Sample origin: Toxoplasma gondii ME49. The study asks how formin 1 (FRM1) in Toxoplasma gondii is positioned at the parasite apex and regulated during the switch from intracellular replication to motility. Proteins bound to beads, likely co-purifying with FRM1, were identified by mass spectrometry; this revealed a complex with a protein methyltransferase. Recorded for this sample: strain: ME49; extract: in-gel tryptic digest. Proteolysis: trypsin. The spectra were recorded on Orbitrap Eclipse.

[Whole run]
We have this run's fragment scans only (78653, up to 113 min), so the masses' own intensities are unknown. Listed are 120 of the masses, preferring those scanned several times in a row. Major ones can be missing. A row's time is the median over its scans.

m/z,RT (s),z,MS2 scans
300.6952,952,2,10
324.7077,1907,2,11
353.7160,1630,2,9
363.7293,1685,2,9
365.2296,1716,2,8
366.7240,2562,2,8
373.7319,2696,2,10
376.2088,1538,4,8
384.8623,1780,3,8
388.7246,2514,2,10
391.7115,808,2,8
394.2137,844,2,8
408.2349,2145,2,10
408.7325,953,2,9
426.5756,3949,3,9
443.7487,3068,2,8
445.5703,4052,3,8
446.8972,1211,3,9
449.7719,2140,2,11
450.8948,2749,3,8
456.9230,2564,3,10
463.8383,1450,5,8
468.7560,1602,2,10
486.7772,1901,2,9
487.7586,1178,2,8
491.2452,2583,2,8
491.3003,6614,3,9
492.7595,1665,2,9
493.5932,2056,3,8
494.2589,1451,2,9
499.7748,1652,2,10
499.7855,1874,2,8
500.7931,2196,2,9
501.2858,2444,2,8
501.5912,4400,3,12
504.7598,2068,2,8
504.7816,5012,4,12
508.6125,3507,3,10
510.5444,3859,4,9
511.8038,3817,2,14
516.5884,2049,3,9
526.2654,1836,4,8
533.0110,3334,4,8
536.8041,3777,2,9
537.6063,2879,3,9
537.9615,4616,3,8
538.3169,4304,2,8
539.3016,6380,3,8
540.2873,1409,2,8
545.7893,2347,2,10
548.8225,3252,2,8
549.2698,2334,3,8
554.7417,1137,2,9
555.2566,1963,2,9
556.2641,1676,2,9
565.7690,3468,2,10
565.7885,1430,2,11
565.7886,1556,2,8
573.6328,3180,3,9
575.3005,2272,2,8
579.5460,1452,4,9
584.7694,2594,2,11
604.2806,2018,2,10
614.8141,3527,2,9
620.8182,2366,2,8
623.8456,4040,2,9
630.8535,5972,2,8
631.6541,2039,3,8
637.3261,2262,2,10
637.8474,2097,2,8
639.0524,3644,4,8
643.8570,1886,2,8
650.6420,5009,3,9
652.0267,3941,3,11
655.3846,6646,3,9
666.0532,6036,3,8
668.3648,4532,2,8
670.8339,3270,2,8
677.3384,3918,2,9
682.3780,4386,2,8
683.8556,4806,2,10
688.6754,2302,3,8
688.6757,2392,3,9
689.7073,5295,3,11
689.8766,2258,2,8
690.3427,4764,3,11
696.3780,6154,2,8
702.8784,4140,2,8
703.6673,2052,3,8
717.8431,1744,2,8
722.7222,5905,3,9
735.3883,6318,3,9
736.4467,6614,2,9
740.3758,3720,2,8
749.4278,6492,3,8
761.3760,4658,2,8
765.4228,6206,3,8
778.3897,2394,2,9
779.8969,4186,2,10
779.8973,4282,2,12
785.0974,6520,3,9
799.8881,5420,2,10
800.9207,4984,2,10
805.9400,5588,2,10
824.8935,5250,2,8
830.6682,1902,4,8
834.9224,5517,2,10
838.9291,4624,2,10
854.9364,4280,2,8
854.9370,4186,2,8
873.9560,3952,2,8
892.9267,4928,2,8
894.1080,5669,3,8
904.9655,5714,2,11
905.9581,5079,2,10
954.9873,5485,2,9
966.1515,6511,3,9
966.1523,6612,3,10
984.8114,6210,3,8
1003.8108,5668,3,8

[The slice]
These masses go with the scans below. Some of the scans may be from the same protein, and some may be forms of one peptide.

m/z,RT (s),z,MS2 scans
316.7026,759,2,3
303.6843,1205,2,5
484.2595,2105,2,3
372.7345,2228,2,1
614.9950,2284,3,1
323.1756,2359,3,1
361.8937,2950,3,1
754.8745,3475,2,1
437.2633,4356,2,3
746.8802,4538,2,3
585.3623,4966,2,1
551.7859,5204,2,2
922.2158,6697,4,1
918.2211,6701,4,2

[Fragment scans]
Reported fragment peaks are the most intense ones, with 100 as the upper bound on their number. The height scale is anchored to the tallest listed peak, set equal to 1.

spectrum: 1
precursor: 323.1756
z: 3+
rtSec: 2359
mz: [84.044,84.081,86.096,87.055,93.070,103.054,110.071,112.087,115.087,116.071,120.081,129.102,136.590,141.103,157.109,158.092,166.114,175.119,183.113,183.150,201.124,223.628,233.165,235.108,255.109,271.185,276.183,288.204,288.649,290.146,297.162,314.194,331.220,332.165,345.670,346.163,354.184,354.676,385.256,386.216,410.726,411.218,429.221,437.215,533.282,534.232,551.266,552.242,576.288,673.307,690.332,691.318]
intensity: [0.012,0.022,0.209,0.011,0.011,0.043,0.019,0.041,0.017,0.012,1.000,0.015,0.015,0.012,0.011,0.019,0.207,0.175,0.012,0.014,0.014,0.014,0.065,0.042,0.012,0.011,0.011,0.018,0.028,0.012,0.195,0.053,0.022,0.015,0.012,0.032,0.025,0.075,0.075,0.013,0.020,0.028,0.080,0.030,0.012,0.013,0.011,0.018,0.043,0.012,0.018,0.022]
Peaks accounted for:
y(1)	175.119
y(2)	331.220
y(2)^2+	166.114
y(3)^2+	223.628
y(4)^2+	297.162
y(5)^2+	354.184
y(6)^2+	410.726
y(1)-H2O	157.109
y(1)-NH3	158.092
y(2)-NH3	314.194
y(3)-NH3	429.221
y(4)-NH3	576.288
y(4)-NH3^2+	288.649
y(5)-NH3	690.332
y(5)-NH3^2+	345.670
a(2)	233.165
imm(L/I)	86.096
imm(N)	87.055
imm(R-NH3)	112.087
imm(F)	120.081
Possible identities:
  FLNFDRR (confidence 99%)

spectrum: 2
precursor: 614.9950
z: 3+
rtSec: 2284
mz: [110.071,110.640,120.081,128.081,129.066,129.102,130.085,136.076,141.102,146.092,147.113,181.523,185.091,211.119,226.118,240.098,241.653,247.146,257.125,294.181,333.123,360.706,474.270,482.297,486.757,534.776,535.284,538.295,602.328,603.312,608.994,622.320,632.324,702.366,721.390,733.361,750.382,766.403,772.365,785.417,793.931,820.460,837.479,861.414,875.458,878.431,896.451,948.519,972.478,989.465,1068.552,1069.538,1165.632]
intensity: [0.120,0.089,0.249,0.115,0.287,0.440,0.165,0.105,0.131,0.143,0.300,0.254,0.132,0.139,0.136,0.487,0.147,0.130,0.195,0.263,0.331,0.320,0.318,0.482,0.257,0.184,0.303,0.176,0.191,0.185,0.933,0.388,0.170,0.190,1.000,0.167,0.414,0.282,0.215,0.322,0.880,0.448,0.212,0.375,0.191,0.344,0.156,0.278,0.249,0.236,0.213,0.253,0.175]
Peaks accounted for: no ion series assigned
Possible identities: no confident match

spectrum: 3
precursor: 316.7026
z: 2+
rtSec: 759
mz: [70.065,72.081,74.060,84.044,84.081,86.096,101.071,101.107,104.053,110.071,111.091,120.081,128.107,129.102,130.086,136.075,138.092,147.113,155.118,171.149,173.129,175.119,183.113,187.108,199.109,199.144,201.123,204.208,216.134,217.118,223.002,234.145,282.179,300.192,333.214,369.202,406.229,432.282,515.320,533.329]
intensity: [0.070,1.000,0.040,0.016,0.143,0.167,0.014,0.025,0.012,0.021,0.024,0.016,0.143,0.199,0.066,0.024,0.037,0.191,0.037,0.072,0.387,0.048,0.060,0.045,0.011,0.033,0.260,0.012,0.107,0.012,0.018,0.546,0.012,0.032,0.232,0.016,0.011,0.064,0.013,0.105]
Peaks accounted for: no ion series assigned
Possible identities: none found

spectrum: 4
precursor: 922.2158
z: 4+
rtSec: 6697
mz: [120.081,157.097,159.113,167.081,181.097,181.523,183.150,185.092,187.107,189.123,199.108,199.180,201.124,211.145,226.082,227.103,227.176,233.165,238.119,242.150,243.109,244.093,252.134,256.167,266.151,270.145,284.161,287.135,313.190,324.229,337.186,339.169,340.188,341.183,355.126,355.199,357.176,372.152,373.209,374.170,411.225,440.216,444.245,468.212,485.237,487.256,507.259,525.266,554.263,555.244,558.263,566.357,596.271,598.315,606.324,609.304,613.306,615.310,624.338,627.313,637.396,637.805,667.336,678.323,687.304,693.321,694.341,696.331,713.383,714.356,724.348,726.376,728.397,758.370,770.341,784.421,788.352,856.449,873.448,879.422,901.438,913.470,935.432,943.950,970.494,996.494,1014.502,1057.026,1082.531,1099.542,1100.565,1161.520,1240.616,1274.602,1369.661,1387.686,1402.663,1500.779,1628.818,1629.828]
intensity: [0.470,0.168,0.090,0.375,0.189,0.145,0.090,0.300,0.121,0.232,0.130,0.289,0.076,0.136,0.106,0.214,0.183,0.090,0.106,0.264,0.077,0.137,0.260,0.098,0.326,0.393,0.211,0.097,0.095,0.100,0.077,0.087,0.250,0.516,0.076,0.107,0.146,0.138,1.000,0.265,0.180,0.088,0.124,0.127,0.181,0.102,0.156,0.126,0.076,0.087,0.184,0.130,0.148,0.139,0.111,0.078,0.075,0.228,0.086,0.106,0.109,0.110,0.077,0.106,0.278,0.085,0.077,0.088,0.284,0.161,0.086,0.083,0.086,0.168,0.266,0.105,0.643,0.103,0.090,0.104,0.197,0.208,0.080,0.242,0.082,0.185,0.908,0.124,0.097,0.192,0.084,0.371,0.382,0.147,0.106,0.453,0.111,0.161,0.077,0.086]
Peaks accounted for:
y(2)	189.123
y(4)	373.209
y(5)	444.245
y(8)	713.383
b(2)	227.176
b(3)	324.229
b(5)	566.357
b(6)	637.396
b(7)	784.421
b(8)	913.470
b(11)	1240.616
b(12)	1387.686
b(13)	1500.779
b(14)	1628.818
y(4)-H2O	355.199
y(7)-H2O	598.315
b(9)-H2O	996.494
b(12)-H2O	1369.661
a(2)	199.180
int. PTA-H2O	252.134
int. PSV-H2O	266.151
int. PTA	270.145
int. PSV	284.161
int. TGQ	287.135
int. NEI-H2O	339.169
int. PLE	340.188
int. PTAA	341.183
int. NEI	357.176
int. QNE	372.152
int. PEF	374.170
int. PLEA	411.225
int. LQNE	485.237
int. PEFL	487.256
int. PTAAPS	525.266
int. PLEAM(ox)	558.263
int. PLEAM(ox)E	687.304
int. PEFLQL	728.397
imm(F)	120.081
b(14) 13C	1629.828
Possible identities:
  LLPLEAM(ox)ETPEFLQLQNEISSSLSTGQPTAAPSVA (confidence 90%)

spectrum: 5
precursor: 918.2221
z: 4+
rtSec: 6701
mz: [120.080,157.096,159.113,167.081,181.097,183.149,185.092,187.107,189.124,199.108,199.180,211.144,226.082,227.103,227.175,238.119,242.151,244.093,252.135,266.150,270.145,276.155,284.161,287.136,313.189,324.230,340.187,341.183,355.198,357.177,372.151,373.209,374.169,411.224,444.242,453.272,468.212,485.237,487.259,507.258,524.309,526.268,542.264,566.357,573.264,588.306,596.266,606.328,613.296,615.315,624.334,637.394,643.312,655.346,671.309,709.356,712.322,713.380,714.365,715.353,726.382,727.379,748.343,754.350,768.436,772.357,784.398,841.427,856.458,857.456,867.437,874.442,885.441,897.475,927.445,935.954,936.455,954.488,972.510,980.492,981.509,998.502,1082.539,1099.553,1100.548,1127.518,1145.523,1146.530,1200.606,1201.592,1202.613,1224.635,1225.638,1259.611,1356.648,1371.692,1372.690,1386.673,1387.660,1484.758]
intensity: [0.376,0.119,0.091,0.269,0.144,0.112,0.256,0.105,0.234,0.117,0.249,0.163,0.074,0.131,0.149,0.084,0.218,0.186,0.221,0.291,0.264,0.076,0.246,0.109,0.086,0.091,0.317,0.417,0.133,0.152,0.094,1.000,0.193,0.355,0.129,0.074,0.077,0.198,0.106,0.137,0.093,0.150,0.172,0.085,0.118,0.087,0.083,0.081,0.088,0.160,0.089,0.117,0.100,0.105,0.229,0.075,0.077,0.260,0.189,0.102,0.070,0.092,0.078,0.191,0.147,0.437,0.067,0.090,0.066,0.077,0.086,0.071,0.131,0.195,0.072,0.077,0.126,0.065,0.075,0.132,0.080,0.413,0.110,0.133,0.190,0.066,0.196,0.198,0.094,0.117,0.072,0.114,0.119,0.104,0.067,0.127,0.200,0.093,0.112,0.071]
Compared with scan 4, this peptide measures about 15.97 Da lighter. The peaks in common include that scan's b(2), b(3), b(5), b(6), y(2), y(4), y(5) and y(8). Shifted by that mass: scan 4's b(7) to 768.436, b(8) to 897.475, b(11) to 1224.635, b(12) to 1371.692.
Peaks accounted for:
y(2)	189.124
y(3)	276.155
y(4)	373.209
y(5)	444.242
y(8)	713.380
y(9)	841.427
b(2)	227.175
b(3)	324.230
b(5)	566.357
b(6)	637.394
b(7)	768.436
b(8)	897.475
b(11)	1224.635
b(12)	1371.692
b(13)	1484.758
y(4)-H2O	355.198
y(11)-H2O	981.509
y(15)-NH3	1356.648
a(2)	199.180
int. PTA-H2O	252.135
int. PSV-H2O	266.150
int. PTA	270.145
int. PSV	284.161
int. TGQ	287.136
int. PLE	340.187
int. PTAA	341.183
int. NEI	357.177
int. QNE	372.151
int. PEF	374.169
int. PLEA	411.224
int. LPLE	453.272
int. LQNE	485.237
int. PEFL	487.259
int. PLEAM	542.264
int. PEFLQ	615.315
int. PLEAME	671.309
imm(F)	120.080
b(11) 13C	1225.638
b(12) 13C	1372.690
Possible identities:
  LLPLEAMETPEFLQLQNEISSSLSTGQPTAAPSVA (confidence 90%)

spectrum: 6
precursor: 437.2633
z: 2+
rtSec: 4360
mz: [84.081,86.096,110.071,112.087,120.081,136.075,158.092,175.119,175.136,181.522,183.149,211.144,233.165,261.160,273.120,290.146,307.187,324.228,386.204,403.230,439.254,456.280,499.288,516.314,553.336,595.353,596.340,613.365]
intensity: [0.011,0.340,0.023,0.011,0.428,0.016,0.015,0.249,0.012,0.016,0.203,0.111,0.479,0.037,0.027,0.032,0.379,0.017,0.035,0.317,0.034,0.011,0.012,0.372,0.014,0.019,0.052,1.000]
Peaks accounted for:
y(1)	175.119
y(2)	290.146
y(3)	403.230
y(4)	516.314
y(5)	613.365
y(5)^2+	307.187
b(2)	261.160
y(1)-NH3	158.092
y(2)-NH3	273.120
y(3)-NH3	386.204
y(4)-NH3	499.288
y(5)-H2O	595.353
y(5)-NH3	596.340
a(2)	233.165
int. IP-CO	183.149
int. IP	211.144
int. IPL	324.228
int. PLLD	439.254
imm(L/I)	86.096
imm(R-NH3)	112.087
imm(F)	120.081
Possible identities:
  FIPLLDR (confidence 99%)

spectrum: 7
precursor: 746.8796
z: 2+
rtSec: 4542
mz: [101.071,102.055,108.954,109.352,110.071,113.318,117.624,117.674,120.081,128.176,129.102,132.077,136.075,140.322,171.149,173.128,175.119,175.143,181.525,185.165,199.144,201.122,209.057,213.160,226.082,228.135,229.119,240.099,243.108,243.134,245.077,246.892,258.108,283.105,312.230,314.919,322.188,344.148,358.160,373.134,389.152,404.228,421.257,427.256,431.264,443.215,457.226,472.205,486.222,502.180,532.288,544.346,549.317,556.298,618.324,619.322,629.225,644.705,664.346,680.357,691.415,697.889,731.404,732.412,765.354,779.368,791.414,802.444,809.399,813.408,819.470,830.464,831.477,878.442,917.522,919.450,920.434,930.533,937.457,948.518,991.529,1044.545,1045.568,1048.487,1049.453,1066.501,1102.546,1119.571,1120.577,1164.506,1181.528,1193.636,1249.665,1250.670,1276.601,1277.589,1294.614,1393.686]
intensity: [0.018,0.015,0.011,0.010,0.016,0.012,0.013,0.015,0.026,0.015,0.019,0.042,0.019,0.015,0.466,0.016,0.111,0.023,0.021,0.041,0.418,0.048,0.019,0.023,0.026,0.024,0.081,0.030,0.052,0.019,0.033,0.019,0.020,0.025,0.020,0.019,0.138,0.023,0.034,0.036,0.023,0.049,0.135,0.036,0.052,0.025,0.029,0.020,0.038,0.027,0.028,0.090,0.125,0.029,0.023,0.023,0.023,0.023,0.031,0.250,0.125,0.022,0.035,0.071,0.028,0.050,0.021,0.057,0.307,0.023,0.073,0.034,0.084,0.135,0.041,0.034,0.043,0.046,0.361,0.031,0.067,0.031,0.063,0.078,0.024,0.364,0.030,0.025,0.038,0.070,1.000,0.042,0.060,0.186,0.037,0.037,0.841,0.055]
Peaks accounted for:
y(1)	175.119
y(2)	322.188
y(3)	421.257
y(4)	549.317
y(5)	680.357
y(6)	809.399
y(7)	937.457
y(8)	1066.501
y(9)	1181.528
y(10)	1294.614
y(11)	1393.686
b(2)	199.144
b(3)	312.230
b(4)	427.256
b(5)	556.298
b(7)	813.408
y(3)-NH3	404.228
y(4)-NH3	532.288
y(7)-H2O	919.450
y(7)-NH3	920.434
y(8)-H2O	1048.487
y(9)-NH3	1164.506
y(10)-H2O	1276.601
y(10)-NH3	1277.589
a(2)	171.149
int. VI-CO	185.165
int. ID-CO	201.122
int. VI	213.160
int. QV	228.135
int. ID	229.119
int. EQ-H2O	240.099
int. DE	245.077
int. EQ	258.108
int. IDE	358.160
int. DEQ	373.134
int. QEM	389.152
int. IDEQ	486.222
int. DEQE	502.180
imm(Q)	101.071
imm(E)	102.055
imm(F)	120.081
Possible identities:
  VVIDEQEMQVFR (confidence 99%)
Probable co-eluting peptide: GGPDGLEEETMLEM(ox)LKEEGR [z=3] - y(5) 618.324, y(6) 731.404, y(7) 878.442, y(9) 1120.577

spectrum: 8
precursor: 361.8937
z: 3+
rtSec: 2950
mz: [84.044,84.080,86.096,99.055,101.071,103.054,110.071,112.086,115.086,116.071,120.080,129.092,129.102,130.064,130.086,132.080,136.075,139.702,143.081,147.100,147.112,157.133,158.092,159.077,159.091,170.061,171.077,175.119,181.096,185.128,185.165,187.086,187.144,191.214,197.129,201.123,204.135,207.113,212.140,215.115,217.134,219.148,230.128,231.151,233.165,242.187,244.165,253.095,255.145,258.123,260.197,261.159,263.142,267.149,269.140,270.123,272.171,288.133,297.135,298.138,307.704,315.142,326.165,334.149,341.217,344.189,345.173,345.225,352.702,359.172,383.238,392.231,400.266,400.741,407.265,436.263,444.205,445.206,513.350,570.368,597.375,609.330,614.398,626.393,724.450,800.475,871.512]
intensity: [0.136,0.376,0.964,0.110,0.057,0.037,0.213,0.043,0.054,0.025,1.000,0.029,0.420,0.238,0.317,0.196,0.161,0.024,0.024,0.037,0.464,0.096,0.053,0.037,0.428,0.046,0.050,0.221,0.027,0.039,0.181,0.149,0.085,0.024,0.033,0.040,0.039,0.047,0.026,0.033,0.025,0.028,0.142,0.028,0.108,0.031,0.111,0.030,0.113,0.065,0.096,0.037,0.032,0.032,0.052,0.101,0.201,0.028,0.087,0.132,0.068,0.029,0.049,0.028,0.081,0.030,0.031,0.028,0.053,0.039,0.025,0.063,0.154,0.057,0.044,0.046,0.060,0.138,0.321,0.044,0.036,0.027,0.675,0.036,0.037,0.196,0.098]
Peaks accounted for:
y(1)	175.119
y(2)	272.171
y(3)	400.266
y(4)	513.350
y(5)	614.398
y(5)^2+	307.704
y(6)	800.475
y(6)^2+	400.741
y(7)	871.512
y(7)^2+	436.263
y(1)-NH3	158.092
y(2)-NH3	255.145
y(3)-NH3	383.238
y(5)-NH3	597.375
y(6)-NH3^2+	392.231
a(2)	185.165
int. AWT	359.172
imm(K-NH3)	84.080
imm(L/I)	86.096
imm(R-NH3)	112.086
imm(W)	159.091
Possible identities:
  VLAWTLKPR (confidence 99%)

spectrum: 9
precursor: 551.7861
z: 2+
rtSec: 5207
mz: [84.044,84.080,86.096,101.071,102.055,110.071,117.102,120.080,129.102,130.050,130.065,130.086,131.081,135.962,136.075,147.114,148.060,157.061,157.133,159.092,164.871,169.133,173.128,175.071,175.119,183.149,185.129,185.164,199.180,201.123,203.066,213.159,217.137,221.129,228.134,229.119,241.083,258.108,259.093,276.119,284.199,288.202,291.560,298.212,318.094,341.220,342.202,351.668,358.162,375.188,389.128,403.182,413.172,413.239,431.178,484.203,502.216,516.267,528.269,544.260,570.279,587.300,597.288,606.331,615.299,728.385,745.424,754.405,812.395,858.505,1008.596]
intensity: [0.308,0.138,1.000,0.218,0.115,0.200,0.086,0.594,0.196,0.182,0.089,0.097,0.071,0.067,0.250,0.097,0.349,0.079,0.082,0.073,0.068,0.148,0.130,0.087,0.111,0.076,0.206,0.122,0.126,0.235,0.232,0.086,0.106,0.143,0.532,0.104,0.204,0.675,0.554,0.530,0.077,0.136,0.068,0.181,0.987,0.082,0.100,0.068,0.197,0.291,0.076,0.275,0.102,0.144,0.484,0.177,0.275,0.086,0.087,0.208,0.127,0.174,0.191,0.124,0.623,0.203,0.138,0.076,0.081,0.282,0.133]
Peaks accounted for:
y(1)	148.060
y(2)	276.119
y(3)	375.188
b(2)	203.066
b(3)	318.094
b(4)	431.178
b(5)	544.260
b(6)	615.299
b(7)	728.385
y(1)-H2O	130.050
y(2)-H2O	258.108
y(2)-NH3	259.093
y(3)-NH3	358.162
b(4)-H2O	413.172
b(6)-H2O	597.288
a(2)	175.071
a(4)	403.182
a(5)	516.267
a(6)	587.300
int. IA-CO	157.133
int. IA	185.129
int. IV-CO	185.164
int. DL-CO	201.123
int. IV	213.159
int. VQ	228.134
int. DL	229.119
int. AIV	284.199
int. LIA	298.212
int. IVQ	341.220
int. DLI	342.202
int. DLIA	413.239
imm(E-H2O)	84.044
imm(L/I)	86.096
imm(Q)	101.071
imm(E)	102.055
Possible identities:
  SDDLIAIVQE (confidence 99%)

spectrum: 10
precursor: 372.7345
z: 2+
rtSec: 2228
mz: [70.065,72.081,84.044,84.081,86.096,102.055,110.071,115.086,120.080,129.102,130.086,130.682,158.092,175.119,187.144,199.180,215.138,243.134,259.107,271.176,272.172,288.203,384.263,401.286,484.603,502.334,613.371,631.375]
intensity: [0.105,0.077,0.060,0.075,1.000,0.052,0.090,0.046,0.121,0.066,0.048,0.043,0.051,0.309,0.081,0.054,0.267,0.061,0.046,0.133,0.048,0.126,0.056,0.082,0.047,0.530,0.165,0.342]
Peaks accounted for:
y(6)	631.375
b(2)	215.138
b(5)^2+	271.176
y(1)-H2O	129.102
y(1)-NH3	130.086
y(6)-H2O	613.371
a(2)	187.144
imm(P)	70.065
imm(K-NH3)	84.081
imm(L/I)	86.096
Possible identities:
  LTKTPGK (confidence 35%)

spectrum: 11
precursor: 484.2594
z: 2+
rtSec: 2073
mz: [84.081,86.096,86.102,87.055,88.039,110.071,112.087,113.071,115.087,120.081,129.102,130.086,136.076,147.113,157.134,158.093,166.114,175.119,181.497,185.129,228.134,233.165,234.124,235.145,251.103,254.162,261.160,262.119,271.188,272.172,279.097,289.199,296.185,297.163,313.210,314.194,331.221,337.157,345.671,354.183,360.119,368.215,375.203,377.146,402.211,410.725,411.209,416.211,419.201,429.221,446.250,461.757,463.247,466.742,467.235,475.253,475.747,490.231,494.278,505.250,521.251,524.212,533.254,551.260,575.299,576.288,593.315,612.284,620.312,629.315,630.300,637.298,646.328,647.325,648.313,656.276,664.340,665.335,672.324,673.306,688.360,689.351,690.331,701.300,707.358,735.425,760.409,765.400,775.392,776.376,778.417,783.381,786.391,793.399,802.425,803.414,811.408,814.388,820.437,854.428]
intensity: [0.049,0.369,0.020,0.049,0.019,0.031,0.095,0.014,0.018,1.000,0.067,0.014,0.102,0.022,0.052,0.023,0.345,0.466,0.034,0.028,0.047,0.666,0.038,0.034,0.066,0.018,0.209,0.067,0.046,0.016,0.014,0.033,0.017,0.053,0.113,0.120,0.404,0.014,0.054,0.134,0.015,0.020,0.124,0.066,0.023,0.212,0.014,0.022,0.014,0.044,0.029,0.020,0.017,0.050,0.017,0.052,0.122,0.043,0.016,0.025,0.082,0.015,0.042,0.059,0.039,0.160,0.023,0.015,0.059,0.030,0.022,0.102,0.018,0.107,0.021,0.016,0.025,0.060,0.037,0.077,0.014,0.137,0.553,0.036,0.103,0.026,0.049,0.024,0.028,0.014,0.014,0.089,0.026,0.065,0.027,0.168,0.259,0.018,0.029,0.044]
Same neutral mass as scan 1, in a different charge state, but 5 min earlier. Recurring here: that scan's y(1), y(2), y(4)^2+, y(5)^2+ and y(6)^2+.
Peaks accounted for:
y(1)	175.119
y(2)	331.221
y(3)	446.250
y(4)	593.315
y(4)^2+	297.163
y(5)	707.358
y(5)^2+	354.183
y(6)	820.437
y(6)^2+	410.725
b(2)	261.160
b(3)	375.203
b(5)	637.298
b(6)	793.399
y(1)-NH3	158.093
y(2)-H2O	313.210
y(2)-NH3	314.194
y(3)-NH3	429.221
y(4)-NH3	576.288
y(5)-H2O	689.351
y(5)-NH3	690.331
y(5)-NH3^2+	345.671
y(6)-H2O	802.425
y(6)-NH3	803.414
y(6)-NH3^2+	402.211
b(4)-NH3	505.250
b(6)-H2O	775.392
b(6)-NH3	776.376
a(2)	233.165
a(6)	765.400
precursor-H2O^2+	475.253
precursor-NH3^2+	475.747
int. LN	228.134
int. NF-CO	234.124
int. NF	262.119
int. NFD	377.146
int. FDR	419.201
int. LNFD	490.231
imm(L/I)	86.096
imm(N)	87.055
imm(D)	88.039
imm(R-NH3)	112.087
imm(F)	120.081
Possible identities:
  FLNFDRR (confidence 99%)

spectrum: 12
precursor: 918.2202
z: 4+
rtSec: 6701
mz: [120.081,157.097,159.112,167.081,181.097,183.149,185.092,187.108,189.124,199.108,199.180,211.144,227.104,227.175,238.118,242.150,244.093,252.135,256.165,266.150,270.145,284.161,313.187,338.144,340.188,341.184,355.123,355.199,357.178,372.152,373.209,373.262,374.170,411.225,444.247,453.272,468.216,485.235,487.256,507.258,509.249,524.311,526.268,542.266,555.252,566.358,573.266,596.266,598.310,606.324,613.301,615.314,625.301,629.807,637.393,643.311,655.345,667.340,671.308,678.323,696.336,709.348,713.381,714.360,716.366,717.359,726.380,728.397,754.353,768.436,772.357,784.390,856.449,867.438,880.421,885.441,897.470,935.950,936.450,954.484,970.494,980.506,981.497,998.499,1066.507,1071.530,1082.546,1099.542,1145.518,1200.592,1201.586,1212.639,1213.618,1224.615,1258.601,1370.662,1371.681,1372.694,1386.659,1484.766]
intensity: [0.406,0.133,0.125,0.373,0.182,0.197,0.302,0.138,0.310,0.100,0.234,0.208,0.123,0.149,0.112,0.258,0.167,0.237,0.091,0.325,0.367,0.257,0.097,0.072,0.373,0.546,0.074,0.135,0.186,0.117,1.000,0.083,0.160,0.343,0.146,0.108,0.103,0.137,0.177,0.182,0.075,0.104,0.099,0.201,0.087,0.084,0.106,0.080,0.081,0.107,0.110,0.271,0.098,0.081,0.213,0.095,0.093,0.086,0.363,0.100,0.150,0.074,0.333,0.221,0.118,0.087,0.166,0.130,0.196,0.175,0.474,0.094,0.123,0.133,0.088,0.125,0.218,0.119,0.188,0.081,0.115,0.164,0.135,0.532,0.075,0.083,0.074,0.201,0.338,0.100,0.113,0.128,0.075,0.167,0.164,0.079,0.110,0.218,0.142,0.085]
Same precursor as scan 5 and at about the same time. Recurring here: scan 5's b(8), b(11), b(12), b(13), y(2), y(4), y(5) and y(8).
Peaks accounted for:
y(2)	189.124
y(4)	373.209
y(5)	444.247
y(8)	713.381
b(2)	227.175
b(5)	566.358
b(6)	637.393
b(7)	768.436
b(8)	897.470
b(11)	1224.615
b(12)	1371.681
b(13)	1484.766
y(4)-H2O	355.199
y(7)-H2O	598.310
y(11)-H2O	981.497
b(9)-H2O	980.506
a(2)	199.180
int. PTA-H2O	252.135
int. PSV-H2O	266.150
int. PTA	270.145
int. PSV	284.161
int. PLE	340.188
int. PTAA	341.184
int. NEI	357.178
int. QNE	372.152
int. PEF	374.170
int. PLEA	411.225
int. LPLE	453.272
int. LQNE	485.235
int. PEFL	487.256
int. PLEAM	542.266
int. PEFLQ	615.314
int. PLEAME	671.308
int. PEFLQL	728.397
imm(F)	120.081
Possible identities:
  LLPLEAMETPEFLQLQNEISSSLSTGQPTAAPSVA (confidence 90%)

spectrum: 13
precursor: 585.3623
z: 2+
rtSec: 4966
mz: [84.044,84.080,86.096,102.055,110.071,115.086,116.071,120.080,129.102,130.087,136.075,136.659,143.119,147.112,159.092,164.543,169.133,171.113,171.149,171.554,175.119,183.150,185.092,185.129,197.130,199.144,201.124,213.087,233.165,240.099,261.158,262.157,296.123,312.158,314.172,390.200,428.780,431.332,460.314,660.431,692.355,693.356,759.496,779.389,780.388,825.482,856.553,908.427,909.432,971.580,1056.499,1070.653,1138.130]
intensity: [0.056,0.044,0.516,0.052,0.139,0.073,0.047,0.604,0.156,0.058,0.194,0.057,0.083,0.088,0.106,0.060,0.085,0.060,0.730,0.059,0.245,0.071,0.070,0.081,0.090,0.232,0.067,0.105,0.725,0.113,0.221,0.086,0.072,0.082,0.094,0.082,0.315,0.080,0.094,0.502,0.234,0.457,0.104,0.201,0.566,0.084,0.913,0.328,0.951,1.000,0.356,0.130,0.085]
Peaks accounted for:
y(1)	147.112
y(4)	460.314
y(6)	660.431
y(7)	759.496
y(8)	856.553
y(8)^2+	428.780
y(9)	971.580
y(10)	1070.653
b(2)	199.144
b(3)	314.172
y(1)-H2O	129.102
y(1)-NH3	130.087
a(2)	171.149
int. VDP	312.158
imm(K-NH3)	84.080
imm(L/I)	86.096
Possible identities:
  VVDPVSLSLLK (confidence 99%)

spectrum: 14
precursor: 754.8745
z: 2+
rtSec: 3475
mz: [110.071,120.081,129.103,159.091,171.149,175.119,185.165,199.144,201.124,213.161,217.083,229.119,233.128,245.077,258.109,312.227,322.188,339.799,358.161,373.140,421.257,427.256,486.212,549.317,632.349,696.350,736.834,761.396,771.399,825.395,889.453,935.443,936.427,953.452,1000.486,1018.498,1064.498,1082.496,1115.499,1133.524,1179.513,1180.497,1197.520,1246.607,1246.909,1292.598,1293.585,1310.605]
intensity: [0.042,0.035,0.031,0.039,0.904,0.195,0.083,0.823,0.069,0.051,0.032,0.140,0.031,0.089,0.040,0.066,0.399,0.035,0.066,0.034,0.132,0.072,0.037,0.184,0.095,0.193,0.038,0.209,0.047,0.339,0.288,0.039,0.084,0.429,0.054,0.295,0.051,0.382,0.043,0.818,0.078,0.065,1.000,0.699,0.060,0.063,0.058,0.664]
Against scan 7, the neutral mass is about 15.99 Da heavier. Recurring here: that scan's b(2), b(3), b(4), y(1), y(2), y(3) and y(4). Shifted by that mass: that scan's y(5) to 696.350, y(6) to 825.395, y(7) to 953.452, y(8) to 1082.496, y(9) to 1197.520.
Peaks accounted for:
y(1)	175.119
y(2)	322.188
y(3)	421.257
y(4)	549.317
y(5)	696.350
y(6)	825.395
y(7)	953.452
y(8)	1082.496
y(9)	1197.520
y(10)	1310.605
b(2)	199.144
b(3)	312.227
b(4)	427.256
y(5)-CH4SO	632.349
y(6)-CH4SO	761.396
y(7)-CH4SO	889.453
y(7)-H2O	935.443
y(7)-NH3	936.427
y(8)-CH4SO	1018.498
y(9)-CH4SO	1133.524
y(9)-H2O	1179.513
y(9)-NH3	1180.497
y(10)-CH4SO	1246.607
y(10)-H2O	1292.598
y(10)-NH3	1293.585
a(2)	171.149
int. VI-CO	185.165
int. ID-CO	201.124
int. VI	213.161
int. DE-CO	217.083
int. ID	229.119
int. DE	245.077
int. EQ	258.109
int. IDE	358.161
imm(F)	120.081
Possible identities:
  VVIDEQEM(ox)QVFR (confidence 99%)

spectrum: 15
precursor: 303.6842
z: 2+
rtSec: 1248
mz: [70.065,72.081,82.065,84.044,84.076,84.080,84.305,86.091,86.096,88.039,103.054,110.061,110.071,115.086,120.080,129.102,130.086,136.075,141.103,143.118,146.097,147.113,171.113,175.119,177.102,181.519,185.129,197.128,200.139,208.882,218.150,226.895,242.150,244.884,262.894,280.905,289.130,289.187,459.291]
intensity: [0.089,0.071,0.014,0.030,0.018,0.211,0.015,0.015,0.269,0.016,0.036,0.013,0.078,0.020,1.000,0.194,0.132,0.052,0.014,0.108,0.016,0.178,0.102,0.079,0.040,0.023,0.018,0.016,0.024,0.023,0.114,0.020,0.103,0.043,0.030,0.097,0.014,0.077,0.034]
Peaks accounted for: no ion series assigned
Possible identities: unidentified

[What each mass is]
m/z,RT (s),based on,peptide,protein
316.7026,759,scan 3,unknown,-
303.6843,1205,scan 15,unknown,-
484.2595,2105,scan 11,FLNFDRR,ROP5
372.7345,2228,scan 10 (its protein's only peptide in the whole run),LTKTPGK (only a guess),"Uncharacterized protein (A0A7J6KGG7), if the peptide is right (rests on one peptide)"
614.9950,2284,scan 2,unknown,-
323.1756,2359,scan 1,FLNFDRR,ROP5
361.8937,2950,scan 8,VLAWTLKPR,CPSF A subunit region protein (S8EVR5)
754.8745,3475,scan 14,VVIDEQEM(ox)QVFR,"20 kDa chaperonin, chloroplastic (A0A125YNE4)"
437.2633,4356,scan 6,FIPLLDR,"20 kDa chaperonin, chloroplastic (A0A125YNE4)"
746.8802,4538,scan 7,VVIDEQEMQVFR,"20 kDa chaperonin, chloroplastic (A0A125YNE4)"
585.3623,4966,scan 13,VVDPVSLSLLK,CPSF A subunit region protein (S8EVR5)
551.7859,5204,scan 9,SDDLIAIVQE,"20 kDa chaperonin, chloroplastic (A0A125YNE4)"
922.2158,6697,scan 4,LLPLEAM(ox)ETPEFLQLQNEISSSLSTGQPTAAPSVA,ROP5
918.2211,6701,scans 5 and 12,LLPLEAMETPEFLQLQNEISSSLSTGQPTAAPSVA,ROP5

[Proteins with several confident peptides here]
- Scans 1, 4, 5, 11 and 12: 2 peptides of Polymorphic pseudokinase ROP5 (ROP5, F2YGR7). These scans cover residues 506-512 and 515-549 of its 549 residues.
- Scans 6, 7, 9 and 14: 3 peptides of 20 kDa chaperonin, chloroplastic (TGME49_263530, A0A125YNE4). These scans cover residues 31-37 and 106-127 of its 127 residues.
- Scans 8 and 13: 2 peptides of CPSF A subunit region protein (TGME49_267710, S8EVR5). These scans cover residues 871-879 and 1011-1021 of its 2082 residues.